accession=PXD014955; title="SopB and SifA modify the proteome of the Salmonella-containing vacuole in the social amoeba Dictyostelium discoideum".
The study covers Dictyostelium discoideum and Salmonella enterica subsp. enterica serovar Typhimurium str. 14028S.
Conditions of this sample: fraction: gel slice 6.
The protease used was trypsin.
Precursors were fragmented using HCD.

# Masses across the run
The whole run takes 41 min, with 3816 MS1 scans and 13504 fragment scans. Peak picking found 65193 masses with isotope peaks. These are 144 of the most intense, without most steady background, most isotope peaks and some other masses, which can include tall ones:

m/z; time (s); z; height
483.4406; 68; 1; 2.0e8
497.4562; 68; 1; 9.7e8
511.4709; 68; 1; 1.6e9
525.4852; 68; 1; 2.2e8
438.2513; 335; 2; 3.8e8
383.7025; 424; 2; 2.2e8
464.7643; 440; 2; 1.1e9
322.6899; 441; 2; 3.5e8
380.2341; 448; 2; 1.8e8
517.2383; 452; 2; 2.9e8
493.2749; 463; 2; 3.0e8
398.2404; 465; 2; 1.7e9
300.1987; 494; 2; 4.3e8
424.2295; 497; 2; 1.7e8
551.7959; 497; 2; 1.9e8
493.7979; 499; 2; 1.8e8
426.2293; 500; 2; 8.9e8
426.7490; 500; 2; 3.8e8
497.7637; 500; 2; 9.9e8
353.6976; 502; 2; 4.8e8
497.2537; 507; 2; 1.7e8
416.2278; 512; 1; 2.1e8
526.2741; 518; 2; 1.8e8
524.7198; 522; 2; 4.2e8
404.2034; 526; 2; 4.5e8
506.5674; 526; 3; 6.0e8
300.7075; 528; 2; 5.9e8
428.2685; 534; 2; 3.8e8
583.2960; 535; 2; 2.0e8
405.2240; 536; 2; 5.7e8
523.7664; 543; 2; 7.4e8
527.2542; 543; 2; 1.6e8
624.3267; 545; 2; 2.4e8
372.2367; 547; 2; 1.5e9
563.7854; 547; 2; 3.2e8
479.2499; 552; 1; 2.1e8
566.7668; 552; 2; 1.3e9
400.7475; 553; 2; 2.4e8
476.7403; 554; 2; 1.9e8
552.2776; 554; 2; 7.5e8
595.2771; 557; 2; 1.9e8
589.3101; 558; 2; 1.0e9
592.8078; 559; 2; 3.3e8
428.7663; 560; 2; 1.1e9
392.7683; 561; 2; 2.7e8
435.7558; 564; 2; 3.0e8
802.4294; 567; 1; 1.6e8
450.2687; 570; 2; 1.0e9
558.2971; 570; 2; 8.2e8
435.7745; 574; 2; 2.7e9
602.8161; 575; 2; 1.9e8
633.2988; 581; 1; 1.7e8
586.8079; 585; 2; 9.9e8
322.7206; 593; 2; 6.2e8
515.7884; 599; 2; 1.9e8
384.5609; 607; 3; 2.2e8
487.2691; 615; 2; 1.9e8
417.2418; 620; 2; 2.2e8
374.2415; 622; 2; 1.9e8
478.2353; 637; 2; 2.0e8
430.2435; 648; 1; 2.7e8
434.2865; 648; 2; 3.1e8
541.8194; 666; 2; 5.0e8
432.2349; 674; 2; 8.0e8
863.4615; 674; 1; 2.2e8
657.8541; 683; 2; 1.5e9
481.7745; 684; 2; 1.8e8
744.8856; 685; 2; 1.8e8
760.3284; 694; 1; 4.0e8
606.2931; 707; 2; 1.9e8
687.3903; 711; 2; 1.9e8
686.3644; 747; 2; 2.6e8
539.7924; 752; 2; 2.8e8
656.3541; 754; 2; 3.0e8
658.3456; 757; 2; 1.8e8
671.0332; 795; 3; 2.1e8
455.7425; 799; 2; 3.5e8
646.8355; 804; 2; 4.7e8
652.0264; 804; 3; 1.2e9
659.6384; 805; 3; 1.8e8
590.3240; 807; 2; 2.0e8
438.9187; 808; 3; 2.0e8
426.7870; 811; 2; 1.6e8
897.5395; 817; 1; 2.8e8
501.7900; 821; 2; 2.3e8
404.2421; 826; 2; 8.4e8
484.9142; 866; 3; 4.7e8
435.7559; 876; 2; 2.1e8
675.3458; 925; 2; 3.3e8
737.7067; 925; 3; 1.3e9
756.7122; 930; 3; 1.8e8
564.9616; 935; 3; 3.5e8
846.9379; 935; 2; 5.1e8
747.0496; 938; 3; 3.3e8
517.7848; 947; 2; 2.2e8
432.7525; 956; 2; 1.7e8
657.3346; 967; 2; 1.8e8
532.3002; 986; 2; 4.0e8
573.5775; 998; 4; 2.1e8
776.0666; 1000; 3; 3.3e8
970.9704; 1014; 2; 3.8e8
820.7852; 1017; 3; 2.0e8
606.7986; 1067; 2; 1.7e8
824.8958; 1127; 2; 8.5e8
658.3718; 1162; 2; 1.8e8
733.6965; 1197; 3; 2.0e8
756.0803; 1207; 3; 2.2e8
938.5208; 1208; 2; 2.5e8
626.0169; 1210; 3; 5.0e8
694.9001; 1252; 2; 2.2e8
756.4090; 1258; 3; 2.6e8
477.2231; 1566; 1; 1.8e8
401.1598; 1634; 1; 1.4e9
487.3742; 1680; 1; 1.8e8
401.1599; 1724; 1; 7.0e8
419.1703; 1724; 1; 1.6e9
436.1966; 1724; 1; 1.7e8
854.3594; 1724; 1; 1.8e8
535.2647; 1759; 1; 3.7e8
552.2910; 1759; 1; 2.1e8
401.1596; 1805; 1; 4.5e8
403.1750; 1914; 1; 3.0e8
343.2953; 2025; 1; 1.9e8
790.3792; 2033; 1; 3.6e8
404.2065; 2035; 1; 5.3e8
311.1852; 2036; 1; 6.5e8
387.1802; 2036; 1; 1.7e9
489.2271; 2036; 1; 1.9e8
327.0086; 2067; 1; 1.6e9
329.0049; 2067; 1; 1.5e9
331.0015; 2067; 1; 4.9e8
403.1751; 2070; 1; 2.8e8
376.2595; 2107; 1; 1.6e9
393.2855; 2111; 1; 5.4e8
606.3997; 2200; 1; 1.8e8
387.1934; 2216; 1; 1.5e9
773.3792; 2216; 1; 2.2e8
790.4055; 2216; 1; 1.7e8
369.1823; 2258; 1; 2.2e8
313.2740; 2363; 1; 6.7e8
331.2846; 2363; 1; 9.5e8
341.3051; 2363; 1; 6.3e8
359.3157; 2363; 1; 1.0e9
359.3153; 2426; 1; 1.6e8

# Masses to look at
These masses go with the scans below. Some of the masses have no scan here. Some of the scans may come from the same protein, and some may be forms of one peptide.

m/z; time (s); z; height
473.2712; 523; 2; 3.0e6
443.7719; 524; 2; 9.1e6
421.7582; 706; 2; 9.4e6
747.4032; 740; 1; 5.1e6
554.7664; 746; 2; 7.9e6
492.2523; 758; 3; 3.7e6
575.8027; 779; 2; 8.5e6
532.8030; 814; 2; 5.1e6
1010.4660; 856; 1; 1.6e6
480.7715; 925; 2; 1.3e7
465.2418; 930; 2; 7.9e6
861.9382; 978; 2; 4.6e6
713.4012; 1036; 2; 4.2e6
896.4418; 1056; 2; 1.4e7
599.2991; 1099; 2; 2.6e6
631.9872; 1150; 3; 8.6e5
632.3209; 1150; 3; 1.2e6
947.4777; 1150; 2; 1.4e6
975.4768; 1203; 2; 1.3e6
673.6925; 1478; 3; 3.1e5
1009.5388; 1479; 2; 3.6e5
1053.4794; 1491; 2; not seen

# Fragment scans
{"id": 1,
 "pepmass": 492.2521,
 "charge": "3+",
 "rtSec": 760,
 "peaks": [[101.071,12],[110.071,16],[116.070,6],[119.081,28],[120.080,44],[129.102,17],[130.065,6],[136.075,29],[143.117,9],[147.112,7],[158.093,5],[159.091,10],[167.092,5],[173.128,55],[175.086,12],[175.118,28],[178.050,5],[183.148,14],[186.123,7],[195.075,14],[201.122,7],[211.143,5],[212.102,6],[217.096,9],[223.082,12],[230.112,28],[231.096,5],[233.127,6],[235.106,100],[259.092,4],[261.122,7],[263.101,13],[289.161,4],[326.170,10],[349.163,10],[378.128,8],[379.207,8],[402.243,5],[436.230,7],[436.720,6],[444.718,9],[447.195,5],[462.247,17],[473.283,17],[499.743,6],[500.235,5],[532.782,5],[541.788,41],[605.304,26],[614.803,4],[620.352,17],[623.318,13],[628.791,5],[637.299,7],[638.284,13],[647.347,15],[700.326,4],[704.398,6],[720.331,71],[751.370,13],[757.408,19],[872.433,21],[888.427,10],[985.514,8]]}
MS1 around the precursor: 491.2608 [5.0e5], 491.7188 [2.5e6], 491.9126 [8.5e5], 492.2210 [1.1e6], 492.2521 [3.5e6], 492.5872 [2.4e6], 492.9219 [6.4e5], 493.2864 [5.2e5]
Interpretation: TQYPIDHFALNR (0.99)
Peaks accounted for:
101.071	Imm-Q
110.071	Imm-H
120.080	Imm-F
136.075	Imm-Y
158.093	y1-NH3
175.118	y1
212.102	b2-H2O
230.112	b2
289.161	y2
326.170	internal PID
379.207	y6++
402.243	y3
436.720	y7++
473.283	y4
532.782	y9-H2O++
541.788	y9++
614.803	y10-NH3++
620.352	y5
623.318	y10++
700.326	b6-H2O
757.408	y6
872.433	y7
985.514	y8

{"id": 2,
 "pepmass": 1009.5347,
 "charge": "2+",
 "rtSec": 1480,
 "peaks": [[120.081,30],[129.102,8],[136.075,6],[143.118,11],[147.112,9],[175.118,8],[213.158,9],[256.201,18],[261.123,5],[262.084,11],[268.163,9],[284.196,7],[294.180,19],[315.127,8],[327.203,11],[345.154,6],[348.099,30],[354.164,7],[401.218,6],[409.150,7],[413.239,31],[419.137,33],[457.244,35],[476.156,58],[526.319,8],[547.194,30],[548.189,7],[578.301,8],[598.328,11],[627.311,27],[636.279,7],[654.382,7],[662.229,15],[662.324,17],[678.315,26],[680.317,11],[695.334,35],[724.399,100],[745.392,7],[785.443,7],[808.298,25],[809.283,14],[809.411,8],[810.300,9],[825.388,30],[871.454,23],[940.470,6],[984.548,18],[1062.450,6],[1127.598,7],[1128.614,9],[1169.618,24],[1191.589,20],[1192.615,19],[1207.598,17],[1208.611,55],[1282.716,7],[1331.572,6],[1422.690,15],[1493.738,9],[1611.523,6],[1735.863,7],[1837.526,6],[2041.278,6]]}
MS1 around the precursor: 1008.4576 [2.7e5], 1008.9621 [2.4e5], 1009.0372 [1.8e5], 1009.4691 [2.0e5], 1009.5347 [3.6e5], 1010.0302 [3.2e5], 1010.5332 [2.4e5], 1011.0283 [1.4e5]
Interpretation: IVNM(ox)FNLGQLFPGIYFK at M+1 (0.99)
Peaks accounted for:
120.081	Imm-F
129.102	y1-H2O
136.075	Imm-Y
147.112	y1
213.158	b2
268.163	internal PGI
294.180	y2
327.203	b3
409.150	internal NM(ox)F
457.244	y3
724.399	y6
871.454	y7
984.548	y8
1169.618	y10
1282.716	y11

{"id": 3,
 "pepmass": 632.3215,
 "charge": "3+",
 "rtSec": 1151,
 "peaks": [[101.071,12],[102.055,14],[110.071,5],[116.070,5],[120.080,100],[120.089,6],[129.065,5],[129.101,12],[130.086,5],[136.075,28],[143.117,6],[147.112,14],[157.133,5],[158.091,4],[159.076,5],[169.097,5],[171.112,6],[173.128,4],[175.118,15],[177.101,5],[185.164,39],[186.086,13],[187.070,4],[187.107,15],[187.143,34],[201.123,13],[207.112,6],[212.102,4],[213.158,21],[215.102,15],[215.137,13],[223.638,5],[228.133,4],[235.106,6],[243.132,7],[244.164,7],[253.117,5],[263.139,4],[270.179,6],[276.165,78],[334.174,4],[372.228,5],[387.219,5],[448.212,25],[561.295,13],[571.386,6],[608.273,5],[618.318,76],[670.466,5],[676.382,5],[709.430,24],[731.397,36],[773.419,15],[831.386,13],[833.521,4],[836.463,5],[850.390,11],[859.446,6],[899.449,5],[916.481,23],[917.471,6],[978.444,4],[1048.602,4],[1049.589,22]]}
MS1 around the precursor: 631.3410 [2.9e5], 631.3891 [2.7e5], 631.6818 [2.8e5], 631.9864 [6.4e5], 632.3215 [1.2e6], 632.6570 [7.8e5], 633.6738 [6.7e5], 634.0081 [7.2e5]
Interpretation: VLGFGENNFGQLGLGDTR at M+1 (0.99)
Peaks accounted for:
101.071	Imm-Q
102.055	Imm-E
120.080	Imm-F
143.117	internal LG-CO
158.091	y1-NH3
159.076	internal GE-CO
171.112	internal LG
175.118	y1
185.164	a2
186.086	internal GQ
187.070	internal GE
213.158	b2
228.133	internal GLG
270.179	b3
276.165	y2
448.212	y4
561.295	y5
618.318	y6
731.397	y7
831.386	b8
859.446	y8
899.449	y9-NH3
916.481	y9

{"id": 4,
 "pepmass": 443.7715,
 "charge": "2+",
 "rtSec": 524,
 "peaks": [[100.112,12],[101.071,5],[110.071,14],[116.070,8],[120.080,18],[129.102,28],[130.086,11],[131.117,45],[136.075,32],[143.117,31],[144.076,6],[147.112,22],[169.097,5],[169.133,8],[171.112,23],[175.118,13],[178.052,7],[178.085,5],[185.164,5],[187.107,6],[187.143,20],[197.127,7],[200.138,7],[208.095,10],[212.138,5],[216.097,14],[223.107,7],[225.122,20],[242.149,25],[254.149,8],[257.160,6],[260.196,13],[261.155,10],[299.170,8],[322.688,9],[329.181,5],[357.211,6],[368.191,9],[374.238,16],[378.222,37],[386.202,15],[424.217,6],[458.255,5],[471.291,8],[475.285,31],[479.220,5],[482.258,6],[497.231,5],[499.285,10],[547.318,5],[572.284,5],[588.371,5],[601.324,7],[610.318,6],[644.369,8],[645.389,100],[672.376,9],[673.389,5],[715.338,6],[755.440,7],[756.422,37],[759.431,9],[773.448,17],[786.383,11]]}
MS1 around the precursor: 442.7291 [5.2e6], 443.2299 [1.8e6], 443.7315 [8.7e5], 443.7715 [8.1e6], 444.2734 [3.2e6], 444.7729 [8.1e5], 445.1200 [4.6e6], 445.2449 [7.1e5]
Interpretation: IQGITNIK (0.99)
Peaks accounted for:
101.071	Imm-Q
129.102	y1-H2O
130.086	y1-NH3
143.117	internal GI-CO
147.112	y1
171.112	internal GI
216.097	internal TN
225.122	b2-NH3
242.149	b2
260.196	y2
299.170	b3
329.181	internal ITN
357.211	y3-NH3
374.238	y3
378.222	y7-H2O++
386.202	internal GITN
458.255	y4-NH3
475.285	y4
588.371	y5
610.318	b6-NH3
645.389	y6
755.440	y7-H2O
756.422	y7-NH3
773.448	y7

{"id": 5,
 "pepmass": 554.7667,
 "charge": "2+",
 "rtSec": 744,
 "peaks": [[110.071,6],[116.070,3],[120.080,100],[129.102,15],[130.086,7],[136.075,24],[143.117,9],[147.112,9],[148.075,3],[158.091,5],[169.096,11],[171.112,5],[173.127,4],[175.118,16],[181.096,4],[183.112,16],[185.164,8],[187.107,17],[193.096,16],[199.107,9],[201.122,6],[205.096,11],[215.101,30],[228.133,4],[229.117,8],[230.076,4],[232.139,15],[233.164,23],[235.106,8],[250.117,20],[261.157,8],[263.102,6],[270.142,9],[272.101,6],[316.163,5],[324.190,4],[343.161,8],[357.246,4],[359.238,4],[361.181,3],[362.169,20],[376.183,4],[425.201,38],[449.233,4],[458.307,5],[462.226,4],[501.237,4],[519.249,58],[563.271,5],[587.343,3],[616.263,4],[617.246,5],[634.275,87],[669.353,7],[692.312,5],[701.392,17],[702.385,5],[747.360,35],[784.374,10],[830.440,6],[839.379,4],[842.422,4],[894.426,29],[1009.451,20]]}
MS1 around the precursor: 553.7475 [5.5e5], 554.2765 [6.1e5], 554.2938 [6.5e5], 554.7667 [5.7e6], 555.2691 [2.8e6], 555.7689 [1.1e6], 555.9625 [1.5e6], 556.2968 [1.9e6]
Interpretation: VDFLDGTEGR (0.99)
Peaks accounted for:
120.080	Imm-F
158.091	y1-NH3
175.118	y1
187.107	a2
201.122	internal LD-CO
215.101	b2
229.117	internal LD
232.139	y2
233.164	internal FL-CO
235.106	internal DF-CO
261.157	internal FL
263.102	internal DF
361.181	y3
362.169	b3
376.183	internal DFL
462.226	y4
501.237	y5-H2O
519.249	y5
616.263	y6-H2O
617.246	y6-NH3
634.275	y6
747.360	y7
894.426	y8
1009.451	y9

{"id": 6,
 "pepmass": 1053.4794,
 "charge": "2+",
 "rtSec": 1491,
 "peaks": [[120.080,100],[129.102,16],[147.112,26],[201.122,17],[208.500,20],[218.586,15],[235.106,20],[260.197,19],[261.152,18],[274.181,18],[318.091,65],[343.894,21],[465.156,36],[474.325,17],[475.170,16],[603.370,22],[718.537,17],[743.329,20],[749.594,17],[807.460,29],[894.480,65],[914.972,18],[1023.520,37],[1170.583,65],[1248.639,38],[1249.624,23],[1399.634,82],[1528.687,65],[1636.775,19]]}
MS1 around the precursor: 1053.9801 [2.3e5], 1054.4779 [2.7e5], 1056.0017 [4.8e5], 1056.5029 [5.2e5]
Interpretation: FSDDLENDFESGFETLLK (0.99)
Peaks accounted for:
120.080	Imm-F
129.102	y1-H2O
147.112	y1
235.106	b2
260.197	y2
318.091	internal SDD
465.156	b4
474.325	y4
603.370	y5
807.460	y7
894.480	y8
1023.520	y9
1170.583	y10
1528.687	y13

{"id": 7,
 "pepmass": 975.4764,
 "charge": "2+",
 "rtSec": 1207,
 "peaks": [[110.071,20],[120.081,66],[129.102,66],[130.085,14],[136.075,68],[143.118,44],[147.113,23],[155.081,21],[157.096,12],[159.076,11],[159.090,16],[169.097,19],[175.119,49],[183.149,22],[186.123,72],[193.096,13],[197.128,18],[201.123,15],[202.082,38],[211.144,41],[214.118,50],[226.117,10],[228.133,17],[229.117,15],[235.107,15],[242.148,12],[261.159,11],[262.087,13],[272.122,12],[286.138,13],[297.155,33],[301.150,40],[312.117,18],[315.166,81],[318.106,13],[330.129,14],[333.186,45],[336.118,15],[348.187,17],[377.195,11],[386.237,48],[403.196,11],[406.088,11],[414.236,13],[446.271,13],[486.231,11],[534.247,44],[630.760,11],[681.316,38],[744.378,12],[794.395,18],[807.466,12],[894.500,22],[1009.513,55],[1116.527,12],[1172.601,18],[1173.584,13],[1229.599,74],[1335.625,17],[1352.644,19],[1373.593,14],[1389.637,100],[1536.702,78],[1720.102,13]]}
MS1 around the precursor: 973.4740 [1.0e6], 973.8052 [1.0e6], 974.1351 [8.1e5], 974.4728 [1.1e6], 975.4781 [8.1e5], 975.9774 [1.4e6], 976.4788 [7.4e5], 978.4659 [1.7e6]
Interpretation: ISNVFC(cam)GYDSTFLLSAR (0.99)
Peaks accounted for:
120.081	Imm-F
136.075	Imm-Y
159.076	internal SA
175.119	y1
186.123	internal NV-CO
201.123	b2
202.082	internal SN
214.118	internal NV
261.159	internal FL
297.155	b3-H2O
301.150	internal SNV
315.166	b3
333.186	y3
336.118	internal GYD
386.237	a4
414.236	b4
446.271	y4
807.466	y7
894.500	y8
1009.513	y9
1172.601	y10
1229.599	y11
1373.593	b12-H2O
1389.637	y12
1536.702	y13

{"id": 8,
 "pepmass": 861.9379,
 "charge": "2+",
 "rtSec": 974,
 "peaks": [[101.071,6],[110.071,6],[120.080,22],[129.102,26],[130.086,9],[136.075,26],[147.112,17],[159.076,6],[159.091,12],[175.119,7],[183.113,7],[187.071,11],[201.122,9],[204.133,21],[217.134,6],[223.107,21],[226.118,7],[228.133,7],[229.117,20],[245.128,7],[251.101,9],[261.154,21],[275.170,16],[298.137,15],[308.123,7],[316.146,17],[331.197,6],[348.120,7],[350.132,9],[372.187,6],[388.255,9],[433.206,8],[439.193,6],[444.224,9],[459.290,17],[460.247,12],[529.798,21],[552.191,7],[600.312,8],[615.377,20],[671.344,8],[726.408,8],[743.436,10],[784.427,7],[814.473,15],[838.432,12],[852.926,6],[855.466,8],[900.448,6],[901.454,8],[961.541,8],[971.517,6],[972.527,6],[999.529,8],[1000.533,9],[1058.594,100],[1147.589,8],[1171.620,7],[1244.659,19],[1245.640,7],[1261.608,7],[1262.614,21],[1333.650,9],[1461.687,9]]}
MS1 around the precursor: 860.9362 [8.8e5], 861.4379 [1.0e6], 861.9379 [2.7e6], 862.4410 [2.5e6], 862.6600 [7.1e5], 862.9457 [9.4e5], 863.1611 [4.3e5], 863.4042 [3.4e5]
Interpretation: LDSYGEPFAQGVALAGK (0.99)
Peaks accounted for:
101.071	Imm-Q
120.080	Imm-F
129.102	y1-H2O
130.086	y1-NH3
136.075	Imm-Y
147.112	y1
159.076	internal GE-CO
187.071	internal GE
201.122	a2
204.133	y2
217.134	internal PF-CO
223.107	internal SY-CO
228.133	internal GVA
229.117	b2
245.128	internal PF
251.101	internal SY
275.170	y3
298.137	b3-H2O
308.123	internal SYG
316.146	b3
350.132	internal YGE
388.255	y4
444.224	internal PFAQ
459.290	y5
529.798	y11++
600.312	internal PFAQGV
615.377	y7
726.408	y8-NH3
743.436	y8
814.473	y9
852.926	precursor-H2O++
961.541	y10
1058.594	y11
1244.659	y13

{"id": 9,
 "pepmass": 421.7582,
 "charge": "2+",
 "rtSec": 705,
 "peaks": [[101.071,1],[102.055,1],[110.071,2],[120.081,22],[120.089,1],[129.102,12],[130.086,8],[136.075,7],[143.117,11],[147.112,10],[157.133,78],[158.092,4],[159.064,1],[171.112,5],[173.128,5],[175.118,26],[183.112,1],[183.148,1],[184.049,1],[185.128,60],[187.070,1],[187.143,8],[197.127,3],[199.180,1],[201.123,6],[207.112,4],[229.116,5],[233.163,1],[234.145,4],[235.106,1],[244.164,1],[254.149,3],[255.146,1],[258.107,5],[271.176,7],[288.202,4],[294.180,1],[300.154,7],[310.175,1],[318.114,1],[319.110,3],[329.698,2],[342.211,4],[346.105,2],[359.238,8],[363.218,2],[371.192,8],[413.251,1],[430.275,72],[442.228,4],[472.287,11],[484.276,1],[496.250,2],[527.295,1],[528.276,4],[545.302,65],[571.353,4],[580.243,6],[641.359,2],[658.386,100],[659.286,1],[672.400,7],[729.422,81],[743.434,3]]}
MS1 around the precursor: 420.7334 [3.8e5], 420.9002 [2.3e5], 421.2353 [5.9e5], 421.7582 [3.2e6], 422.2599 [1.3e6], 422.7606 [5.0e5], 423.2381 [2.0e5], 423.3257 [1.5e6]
Interpretation: IALDAALR (0.99)
Peaks accounted for:
157.133	a2
158.092	y1-NH3
175.118	y1
185.128	b2
187.070	internal DA
201.123	internal LD-CO
229.116	internal LD
258.107	internal DAA
271.176	y2-NH3
288.202	y2
300.154	internal ALD
329.698	y6++
342.211	y3-NH3
359.238	y3
371.192	internal ALDA
430.275	y4
484.276	b5
527.295	y5-H2O
528.276	y5-NH3
545.302	y5
641.359	y6-NH3
658.386	y6
729.422	y7

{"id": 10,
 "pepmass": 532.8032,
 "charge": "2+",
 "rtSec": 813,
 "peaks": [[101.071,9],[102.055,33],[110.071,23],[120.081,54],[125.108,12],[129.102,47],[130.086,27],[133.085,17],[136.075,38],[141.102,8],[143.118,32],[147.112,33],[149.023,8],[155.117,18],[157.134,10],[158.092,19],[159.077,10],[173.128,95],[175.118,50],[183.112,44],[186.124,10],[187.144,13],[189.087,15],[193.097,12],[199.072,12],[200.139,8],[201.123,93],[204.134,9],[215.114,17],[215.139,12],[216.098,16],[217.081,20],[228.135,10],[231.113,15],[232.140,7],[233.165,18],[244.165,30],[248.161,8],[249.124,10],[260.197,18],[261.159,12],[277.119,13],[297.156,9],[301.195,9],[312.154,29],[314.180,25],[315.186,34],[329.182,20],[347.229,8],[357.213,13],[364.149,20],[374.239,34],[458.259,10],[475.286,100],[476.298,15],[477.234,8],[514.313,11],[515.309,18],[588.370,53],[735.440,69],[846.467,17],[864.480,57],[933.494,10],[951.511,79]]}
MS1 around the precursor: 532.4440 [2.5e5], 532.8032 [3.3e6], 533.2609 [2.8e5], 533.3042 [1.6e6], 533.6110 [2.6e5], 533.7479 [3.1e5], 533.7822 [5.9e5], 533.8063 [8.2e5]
Interpretation: LSEFITNLK (0.99)
Peaks accounted for:
102.055	Imm-E
120.081	Imm-F
129.102	y1-H2O
130.086	y1-NH3
147.112	y1
173.128	a2
183.112	b2-H2O
187.144	internal IT-CO
189.087	internal SE-CO
199.072	internal SE-H2O
200.139	internal NL-CO
201.123	b2
215.139	internal IT
216.098	internal TN
217.081	internal SE
228.135	internal NL
233.165	internal FI-CO
249.124	internal EF-CO
260.197	y2
261.159	internal FI
277.119	internal EF
312.154	b3-H2O
329.182	internal ITN
357.213	y3-NH3
364.149	internal SEF
374.239	y3
458.259	y4-NH3
475.286	y4
477.234	b4
588.370	y5
735.440	y6
846.467	y7-H2O
864.480	y7
933.494	y8-H2O
951.511	y8

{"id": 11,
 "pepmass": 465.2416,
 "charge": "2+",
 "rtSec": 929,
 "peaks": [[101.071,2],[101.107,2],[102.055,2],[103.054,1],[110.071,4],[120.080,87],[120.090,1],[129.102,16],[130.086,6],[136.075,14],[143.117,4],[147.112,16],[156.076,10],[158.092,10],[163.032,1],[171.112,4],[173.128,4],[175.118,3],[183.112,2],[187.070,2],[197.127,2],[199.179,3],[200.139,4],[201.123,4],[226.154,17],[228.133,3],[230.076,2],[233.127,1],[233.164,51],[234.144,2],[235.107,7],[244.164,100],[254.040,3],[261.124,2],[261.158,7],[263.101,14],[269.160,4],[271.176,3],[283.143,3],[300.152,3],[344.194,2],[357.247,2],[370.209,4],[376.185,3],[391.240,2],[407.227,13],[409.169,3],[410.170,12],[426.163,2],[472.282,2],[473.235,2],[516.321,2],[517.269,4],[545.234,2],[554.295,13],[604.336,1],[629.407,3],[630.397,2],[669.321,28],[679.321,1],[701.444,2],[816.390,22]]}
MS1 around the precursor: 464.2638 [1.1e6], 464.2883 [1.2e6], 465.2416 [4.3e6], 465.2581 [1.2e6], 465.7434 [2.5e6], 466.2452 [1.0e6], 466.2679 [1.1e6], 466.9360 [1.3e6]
Interpretation: LFDFYPK (0.99)
Peaks accounted for:
101.107	Imm-K
120.080	Imm-F
129.102	y1-H2O
130.086	y1-NH3
136.075	Imm-Y
147.112	y1
226.154	y2-H2O
233.127	internal YP-CO
233.164	a2
235.107	internal FD-CO
244.164	y2
261.124	internal YP
261.158	b2
263.101	internal FD
376.185	b3
407.227	y3
410.170	internal FDF
426.163	internal DFY
554.295	y4
669.321	y5
816.390	y6

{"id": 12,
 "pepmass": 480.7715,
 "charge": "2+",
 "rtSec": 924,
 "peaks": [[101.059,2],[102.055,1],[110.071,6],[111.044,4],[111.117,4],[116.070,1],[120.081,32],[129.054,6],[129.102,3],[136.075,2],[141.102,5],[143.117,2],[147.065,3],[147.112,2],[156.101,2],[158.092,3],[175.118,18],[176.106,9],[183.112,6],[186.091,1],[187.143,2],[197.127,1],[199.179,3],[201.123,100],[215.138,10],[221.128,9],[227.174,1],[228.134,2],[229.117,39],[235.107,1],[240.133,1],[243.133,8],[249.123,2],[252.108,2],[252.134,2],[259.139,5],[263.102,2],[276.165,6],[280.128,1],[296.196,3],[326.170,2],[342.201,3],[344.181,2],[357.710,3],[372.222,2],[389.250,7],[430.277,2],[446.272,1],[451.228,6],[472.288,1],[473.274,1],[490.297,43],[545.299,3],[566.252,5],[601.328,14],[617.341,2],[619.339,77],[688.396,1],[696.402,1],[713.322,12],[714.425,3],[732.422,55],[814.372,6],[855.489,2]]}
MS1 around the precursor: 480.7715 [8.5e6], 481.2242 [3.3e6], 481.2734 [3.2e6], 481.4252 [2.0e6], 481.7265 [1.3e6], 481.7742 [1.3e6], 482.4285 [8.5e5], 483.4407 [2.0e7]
Interpretation: DLIETLTR (0.99)
Peaks accounted for:
102.055	Imm-E
158.092	y1-NH3
175.118	y1
187.143	internal TL-CO
197.127	internal TL-H2O
199.179	internal LI-CO
201.123	a2
215.138	internal TL
227.174	internal LI
229.117	b2
243.133	internal IE
259.139	y2-NH3
276.165	y2
326.170	internal IET-H2O
342.201	b3
344.181	internal IET
357.710	y6-H2O++
372.222	y3-NH3
389.250	y3
472.288	y4-H2O
473.274	y4-NH3
490.297	y4
601.328	y5-H2O
619.339	y5
732.422	y6

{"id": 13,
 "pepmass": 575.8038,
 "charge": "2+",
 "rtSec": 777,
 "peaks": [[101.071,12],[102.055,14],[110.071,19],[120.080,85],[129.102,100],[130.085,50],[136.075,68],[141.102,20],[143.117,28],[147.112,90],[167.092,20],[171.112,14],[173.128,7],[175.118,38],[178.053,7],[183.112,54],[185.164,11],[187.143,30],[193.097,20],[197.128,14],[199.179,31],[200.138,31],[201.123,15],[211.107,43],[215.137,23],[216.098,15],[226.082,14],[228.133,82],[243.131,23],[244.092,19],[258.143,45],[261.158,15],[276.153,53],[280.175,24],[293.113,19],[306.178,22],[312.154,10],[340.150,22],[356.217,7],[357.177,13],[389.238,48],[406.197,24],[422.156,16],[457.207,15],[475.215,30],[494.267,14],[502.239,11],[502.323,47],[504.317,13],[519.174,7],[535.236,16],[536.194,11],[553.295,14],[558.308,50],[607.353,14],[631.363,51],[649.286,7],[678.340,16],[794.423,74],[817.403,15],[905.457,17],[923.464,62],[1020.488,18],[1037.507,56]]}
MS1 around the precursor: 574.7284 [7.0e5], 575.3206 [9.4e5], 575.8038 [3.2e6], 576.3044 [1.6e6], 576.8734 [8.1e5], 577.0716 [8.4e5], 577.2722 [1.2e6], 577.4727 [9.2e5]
Interpretation: LNEYELLEK (0.99)
Peaks accounted for:
102.055	Imm-E
129.102	y1-H2O
130.085	y1-NH3
136.075	Imm-Y
147.112	y1
200.138	a2
211.107	b2-NH3
215.137	internal EL-CO
216.098	internal NE-CO
226.082	internal NE-H2O
228.133	b2
243.131	internal EL
244.092	internal NE
258.143	y2-H2O
276.153	y2
293.113	internal EY
340.150	b3-NH3
356.217	internal ELL
357.177	b3
389.238	y3
406.197	internal YEL
422.156	internal EYE
502.323	y4
535.236	internal EYEL
536.194	internal NEYE
631.363	y5
794.423	y6
905.457	y7-H2O
923.464	y7
1020.488	y8-NH3
1037.507	y8

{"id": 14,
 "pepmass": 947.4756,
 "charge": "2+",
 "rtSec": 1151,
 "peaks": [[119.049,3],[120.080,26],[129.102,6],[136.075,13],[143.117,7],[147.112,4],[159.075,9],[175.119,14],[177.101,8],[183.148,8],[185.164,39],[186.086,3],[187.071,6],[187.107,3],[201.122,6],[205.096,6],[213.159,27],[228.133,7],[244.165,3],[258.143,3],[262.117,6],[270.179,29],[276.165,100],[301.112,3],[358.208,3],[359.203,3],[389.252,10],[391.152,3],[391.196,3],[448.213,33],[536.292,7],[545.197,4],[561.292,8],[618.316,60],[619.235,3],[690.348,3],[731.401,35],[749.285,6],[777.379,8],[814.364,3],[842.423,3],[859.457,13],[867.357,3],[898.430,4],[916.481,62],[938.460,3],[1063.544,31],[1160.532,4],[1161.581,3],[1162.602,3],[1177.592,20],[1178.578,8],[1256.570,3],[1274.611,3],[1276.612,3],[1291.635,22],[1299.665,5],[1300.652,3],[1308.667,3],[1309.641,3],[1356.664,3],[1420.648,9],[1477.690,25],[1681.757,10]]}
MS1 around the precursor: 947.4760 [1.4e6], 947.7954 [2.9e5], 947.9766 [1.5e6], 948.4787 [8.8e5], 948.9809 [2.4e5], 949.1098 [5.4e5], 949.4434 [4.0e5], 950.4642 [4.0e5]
Interpretation: VLGFGENNFGQLGLGDTR (0.99)
Peaks accounted for:
120.080	Imm-F
159.075	internal GE-CO
175.119	y1
177.101	internal GF-CO
185.164	a2
186.086	internal GQ
187.071	internal GE
205.096	internal GF
213.159	b2
228.133	internal GLG
262.117	internal NF
270.179	b3
276.165	y2
301.112	internal GEN
391.196	y3
448.213	y4
561.292	y5
618.316	y6
731.401	y7
814.364	b8-NH3
842.423	y8-NH3
859.457	y8
916.481	y9
938.460	precursor-H2O++
1063.544	y10
1177.592	y11
1274.611	y12-NH3
1276.612	b12
1291.635	y12
1477.690	y14

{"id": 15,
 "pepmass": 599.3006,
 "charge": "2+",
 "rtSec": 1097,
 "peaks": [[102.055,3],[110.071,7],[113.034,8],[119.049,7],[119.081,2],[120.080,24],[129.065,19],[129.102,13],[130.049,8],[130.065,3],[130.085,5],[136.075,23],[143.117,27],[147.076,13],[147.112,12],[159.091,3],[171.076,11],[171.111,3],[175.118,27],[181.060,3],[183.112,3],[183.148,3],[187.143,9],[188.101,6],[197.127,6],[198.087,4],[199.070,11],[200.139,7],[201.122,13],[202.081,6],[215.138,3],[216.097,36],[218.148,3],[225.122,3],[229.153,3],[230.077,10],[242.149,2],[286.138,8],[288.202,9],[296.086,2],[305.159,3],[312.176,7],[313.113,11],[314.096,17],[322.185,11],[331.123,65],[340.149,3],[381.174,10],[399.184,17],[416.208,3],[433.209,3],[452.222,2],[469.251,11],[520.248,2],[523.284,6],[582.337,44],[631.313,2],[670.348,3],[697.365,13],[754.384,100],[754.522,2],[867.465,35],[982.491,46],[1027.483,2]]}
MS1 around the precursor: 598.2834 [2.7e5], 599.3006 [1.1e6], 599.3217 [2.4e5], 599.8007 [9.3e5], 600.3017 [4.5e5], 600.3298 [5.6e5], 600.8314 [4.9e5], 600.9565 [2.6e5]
Interpretation: TNDIGDLFFR (0.99)
Peaks accounted for:
120.080	Imm-F
143.117	internal IG-CO
171.111	internal IG
175.118	y1
188.101	a2
198.087	b2-H2O
199.070	b2-NH3
202.081	internal ND-CO
216.097	b2
230.077	internal ND
286.138	internal DIG
305.159	y2-NH3
313.113	b3-H2O
314.096	b3-NH3
322.185	y2
331.123	b3
433.209	internal GDLF
452.222	y3-NH3
469.251	y3
582.337	y4
697.365	y5
754.384	y6
867.465	y7
982.491	y8

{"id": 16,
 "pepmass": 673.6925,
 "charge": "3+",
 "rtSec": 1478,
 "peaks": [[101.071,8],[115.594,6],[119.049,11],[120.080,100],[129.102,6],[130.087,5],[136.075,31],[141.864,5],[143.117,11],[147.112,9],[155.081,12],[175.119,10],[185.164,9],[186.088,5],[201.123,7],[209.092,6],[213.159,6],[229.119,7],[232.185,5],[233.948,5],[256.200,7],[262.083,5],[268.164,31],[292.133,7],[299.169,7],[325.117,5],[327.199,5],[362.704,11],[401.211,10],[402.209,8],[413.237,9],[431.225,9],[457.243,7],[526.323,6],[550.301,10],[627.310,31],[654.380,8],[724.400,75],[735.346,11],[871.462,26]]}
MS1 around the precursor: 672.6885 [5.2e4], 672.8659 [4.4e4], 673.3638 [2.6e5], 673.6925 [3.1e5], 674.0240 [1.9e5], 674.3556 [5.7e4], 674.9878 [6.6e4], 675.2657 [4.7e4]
Interpretation: IVNM(ox)FNLGQLFPGIYFK at M+2 (0.90)
Peaks accounted for:
101.071	Imm-Q
120.080	Imm-F
129.102	y1-H2O
130.087	y1-NH3
136.075	Imm-Y
147.112	y1
155.081	internal PG
185.164	a2
186.088	internal GQ
213.159	b2
262.083	internal NM(ox)
268.164	internal PGI
299.169	internal LGQ
327.199	b3
362.704	y6++
431.225	internal PGIY
457.243	y3
724.400	y6
735.346	b6
871.462	y7

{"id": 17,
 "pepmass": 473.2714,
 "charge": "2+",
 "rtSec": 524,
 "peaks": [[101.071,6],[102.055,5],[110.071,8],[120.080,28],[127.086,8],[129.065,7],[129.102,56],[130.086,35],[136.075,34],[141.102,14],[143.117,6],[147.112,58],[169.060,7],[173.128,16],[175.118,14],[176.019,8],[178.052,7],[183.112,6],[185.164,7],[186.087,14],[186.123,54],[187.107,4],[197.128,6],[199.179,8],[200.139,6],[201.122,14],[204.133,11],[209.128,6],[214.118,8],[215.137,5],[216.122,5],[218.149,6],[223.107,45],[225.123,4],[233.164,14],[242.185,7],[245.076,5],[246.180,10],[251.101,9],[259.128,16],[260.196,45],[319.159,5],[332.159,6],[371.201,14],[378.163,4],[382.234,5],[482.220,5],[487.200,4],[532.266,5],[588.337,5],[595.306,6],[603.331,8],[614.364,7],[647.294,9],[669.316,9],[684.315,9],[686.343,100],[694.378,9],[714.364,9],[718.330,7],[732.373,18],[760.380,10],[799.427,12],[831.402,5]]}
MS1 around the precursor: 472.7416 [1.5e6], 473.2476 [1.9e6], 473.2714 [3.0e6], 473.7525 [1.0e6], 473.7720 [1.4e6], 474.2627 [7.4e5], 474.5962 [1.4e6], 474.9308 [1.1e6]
Interpretation: RVDLSDLK (0.80) or another sequence or form (0.20)
Peaks accounted for:
129.102	y1-H2O
130.086	y1-NH3
147.112	y1
242.185	y2-H2O
260.196	y2
371.201	b3
669.316	b6-NH3
686.343	b6
799.427	b7

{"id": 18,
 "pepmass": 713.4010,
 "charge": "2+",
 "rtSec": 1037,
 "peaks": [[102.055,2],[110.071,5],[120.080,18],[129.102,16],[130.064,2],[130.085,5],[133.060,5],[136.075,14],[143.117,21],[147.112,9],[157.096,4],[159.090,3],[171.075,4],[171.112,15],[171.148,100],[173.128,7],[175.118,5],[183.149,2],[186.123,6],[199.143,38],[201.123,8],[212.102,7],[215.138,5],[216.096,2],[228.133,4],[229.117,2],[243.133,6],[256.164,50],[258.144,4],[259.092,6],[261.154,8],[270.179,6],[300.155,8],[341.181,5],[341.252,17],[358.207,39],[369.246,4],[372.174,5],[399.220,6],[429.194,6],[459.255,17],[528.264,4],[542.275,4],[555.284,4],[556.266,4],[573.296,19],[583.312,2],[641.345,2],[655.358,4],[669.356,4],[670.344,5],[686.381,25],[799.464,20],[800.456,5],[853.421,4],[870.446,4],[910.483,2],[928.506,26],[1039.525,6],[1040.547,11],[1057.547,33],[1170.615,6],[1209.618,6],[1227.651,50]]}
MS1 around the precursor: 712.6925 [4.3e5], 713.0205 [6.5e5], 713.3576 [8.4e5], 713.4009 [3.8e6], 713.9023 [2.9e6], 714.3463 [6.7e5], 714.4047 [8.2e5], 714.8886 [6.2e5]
Interpretation: VVGLEELLNTPNK (0.99)
Peaks accounted for:
102.055	Imm-E
129.102	y1-H2O
130.085	y1-NH3
143.117	internal GL-CO
147.112	y1
157.096	internal VG
171.112	internal GL
171.148	a2
199.143	b2
212.102	internal PN
215.138	internal LE-CO
216.096	internal NT
228.133	internal LN
243.133	internal LE
256.164	b3
259.092	internal EE
261.154	y2
270.179	internal VGL
300.155	internal GLE
341.181	y3-NH3
341.252	a4
358.207	y3
369.246	b4
372.174	internal LEE
399.220	internal VGLE
429.194	internal GLEE
459.255	y4
555.284	y5-H2O
556.266	y5-NH3
573.296	y5
669.356	y6-NH3
686.381	y6
799.464	y7
928.506	y8
1057.547	y9
1227.651	y11

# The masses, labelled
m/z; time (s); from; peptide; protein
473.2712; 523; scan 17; RVDLSDLK (uncertain); DDB_G0291301, if the peptide is right
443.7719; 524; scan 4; IQGITNIK; Uncharacterized protein (Q54DL0)
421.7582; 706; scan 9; IALDAALR; DDB_G0291301
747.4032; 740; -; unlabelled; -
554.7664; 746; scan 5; VDFLDGTEGR; DDB_G0291301
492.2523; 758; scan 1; TQYPIDHFALNR; DDB_G0291301
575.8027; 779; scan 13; LNEYELLEK; Uncharacterized protein (Q54DL0)
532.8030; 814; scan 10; LSEFITNLK; Endoplasmic reticulum-Golgi intermediate compartment protein (Q54UL9)
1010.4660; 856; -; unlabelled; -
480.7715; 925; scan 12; DLIETLTR; bip2
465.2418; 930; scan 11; LFDFYPK; Endoplasmic reticulum-Golgi intermediate compartment protein (Q54UL9)
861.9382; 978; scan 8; LDSYGEPFAQGVALAGK; Endoplasmic reticulum-Golgi intermediate compartment protein (Q54UL9)
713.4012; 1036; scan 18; VVGLEELLNTPNK; Uncharacterized protein (Q54DL0)
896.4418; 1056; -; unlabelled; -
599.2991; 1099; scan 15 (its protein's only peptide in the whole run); TNDIGDLFFR; hibch (rests on one peptide)
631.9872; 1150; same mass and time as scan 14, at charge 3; VLGFGENNFGQLGLGDTR; Regulator of chromosome condensation domain-containing protein (Q54D12)
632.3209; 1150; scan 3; VLGFGENNFGQLGLGDTR at M+1; Regulator of chromosome condensation domain-containing protein (Q54D12)
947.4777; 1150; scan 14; VLGFGENNFGQLGLGDTR; Regulator of chromosome condensation domain-containing protein (Q54D12)
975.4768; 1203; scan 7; ISNVFC(cam)GYDSTFLLSAR; Regulator of chromosome condensation domain-containing protein (Q54D12)
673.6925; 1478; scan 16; IVNM(ox)FNLGQLFPGIYFK at M+2; Endoplasmic reticulum-Golgi intermediate compartment protein (Q54UL9)
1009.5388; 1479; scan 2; IVNM(ox)FNLGQLFPGIYFK at M+1; Endoplasmic reticulum-Golgi intermediate compartment protein (Q54UL9)
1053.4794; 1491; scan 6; FSDDLENDFESGFETLLK; DDB_G0291301

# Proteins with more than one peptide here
- Scans 1, 5, 6 and 9: 4 peptides of Putative bifunctional amine oxidase DDB_G0291301 (DDB_G0291301, Q54EW2). These scans cover residues 298-305, 396-407, 662-679 and 780-789 of its 1080 residues. Scan 17 may belong here too.
- Scans 2, 8, 10, 11 and 16: 4 peptides of Endoplasmic reticulum-Golgi intermediate compartment protein (DDB_G0280993, Q54UL9). These scans cover residues 56-62, 157-173, 354-370 and 411-419 of its 421 residues.
- Scans 3, 7 and 14: 2 peptides of Regulator of chromosome condensation domain-containing protein (DDB_G0292586, Q54D12). These scans cover residues 162-179 and 277-293 of its 455 residues.
- Scans 4, 13 and 18: 3 peptides of Uncharacterized protein (DDB_G0292146, Q54DL0). These scans cover residues 48-60 and 86-102 of its 378 residues.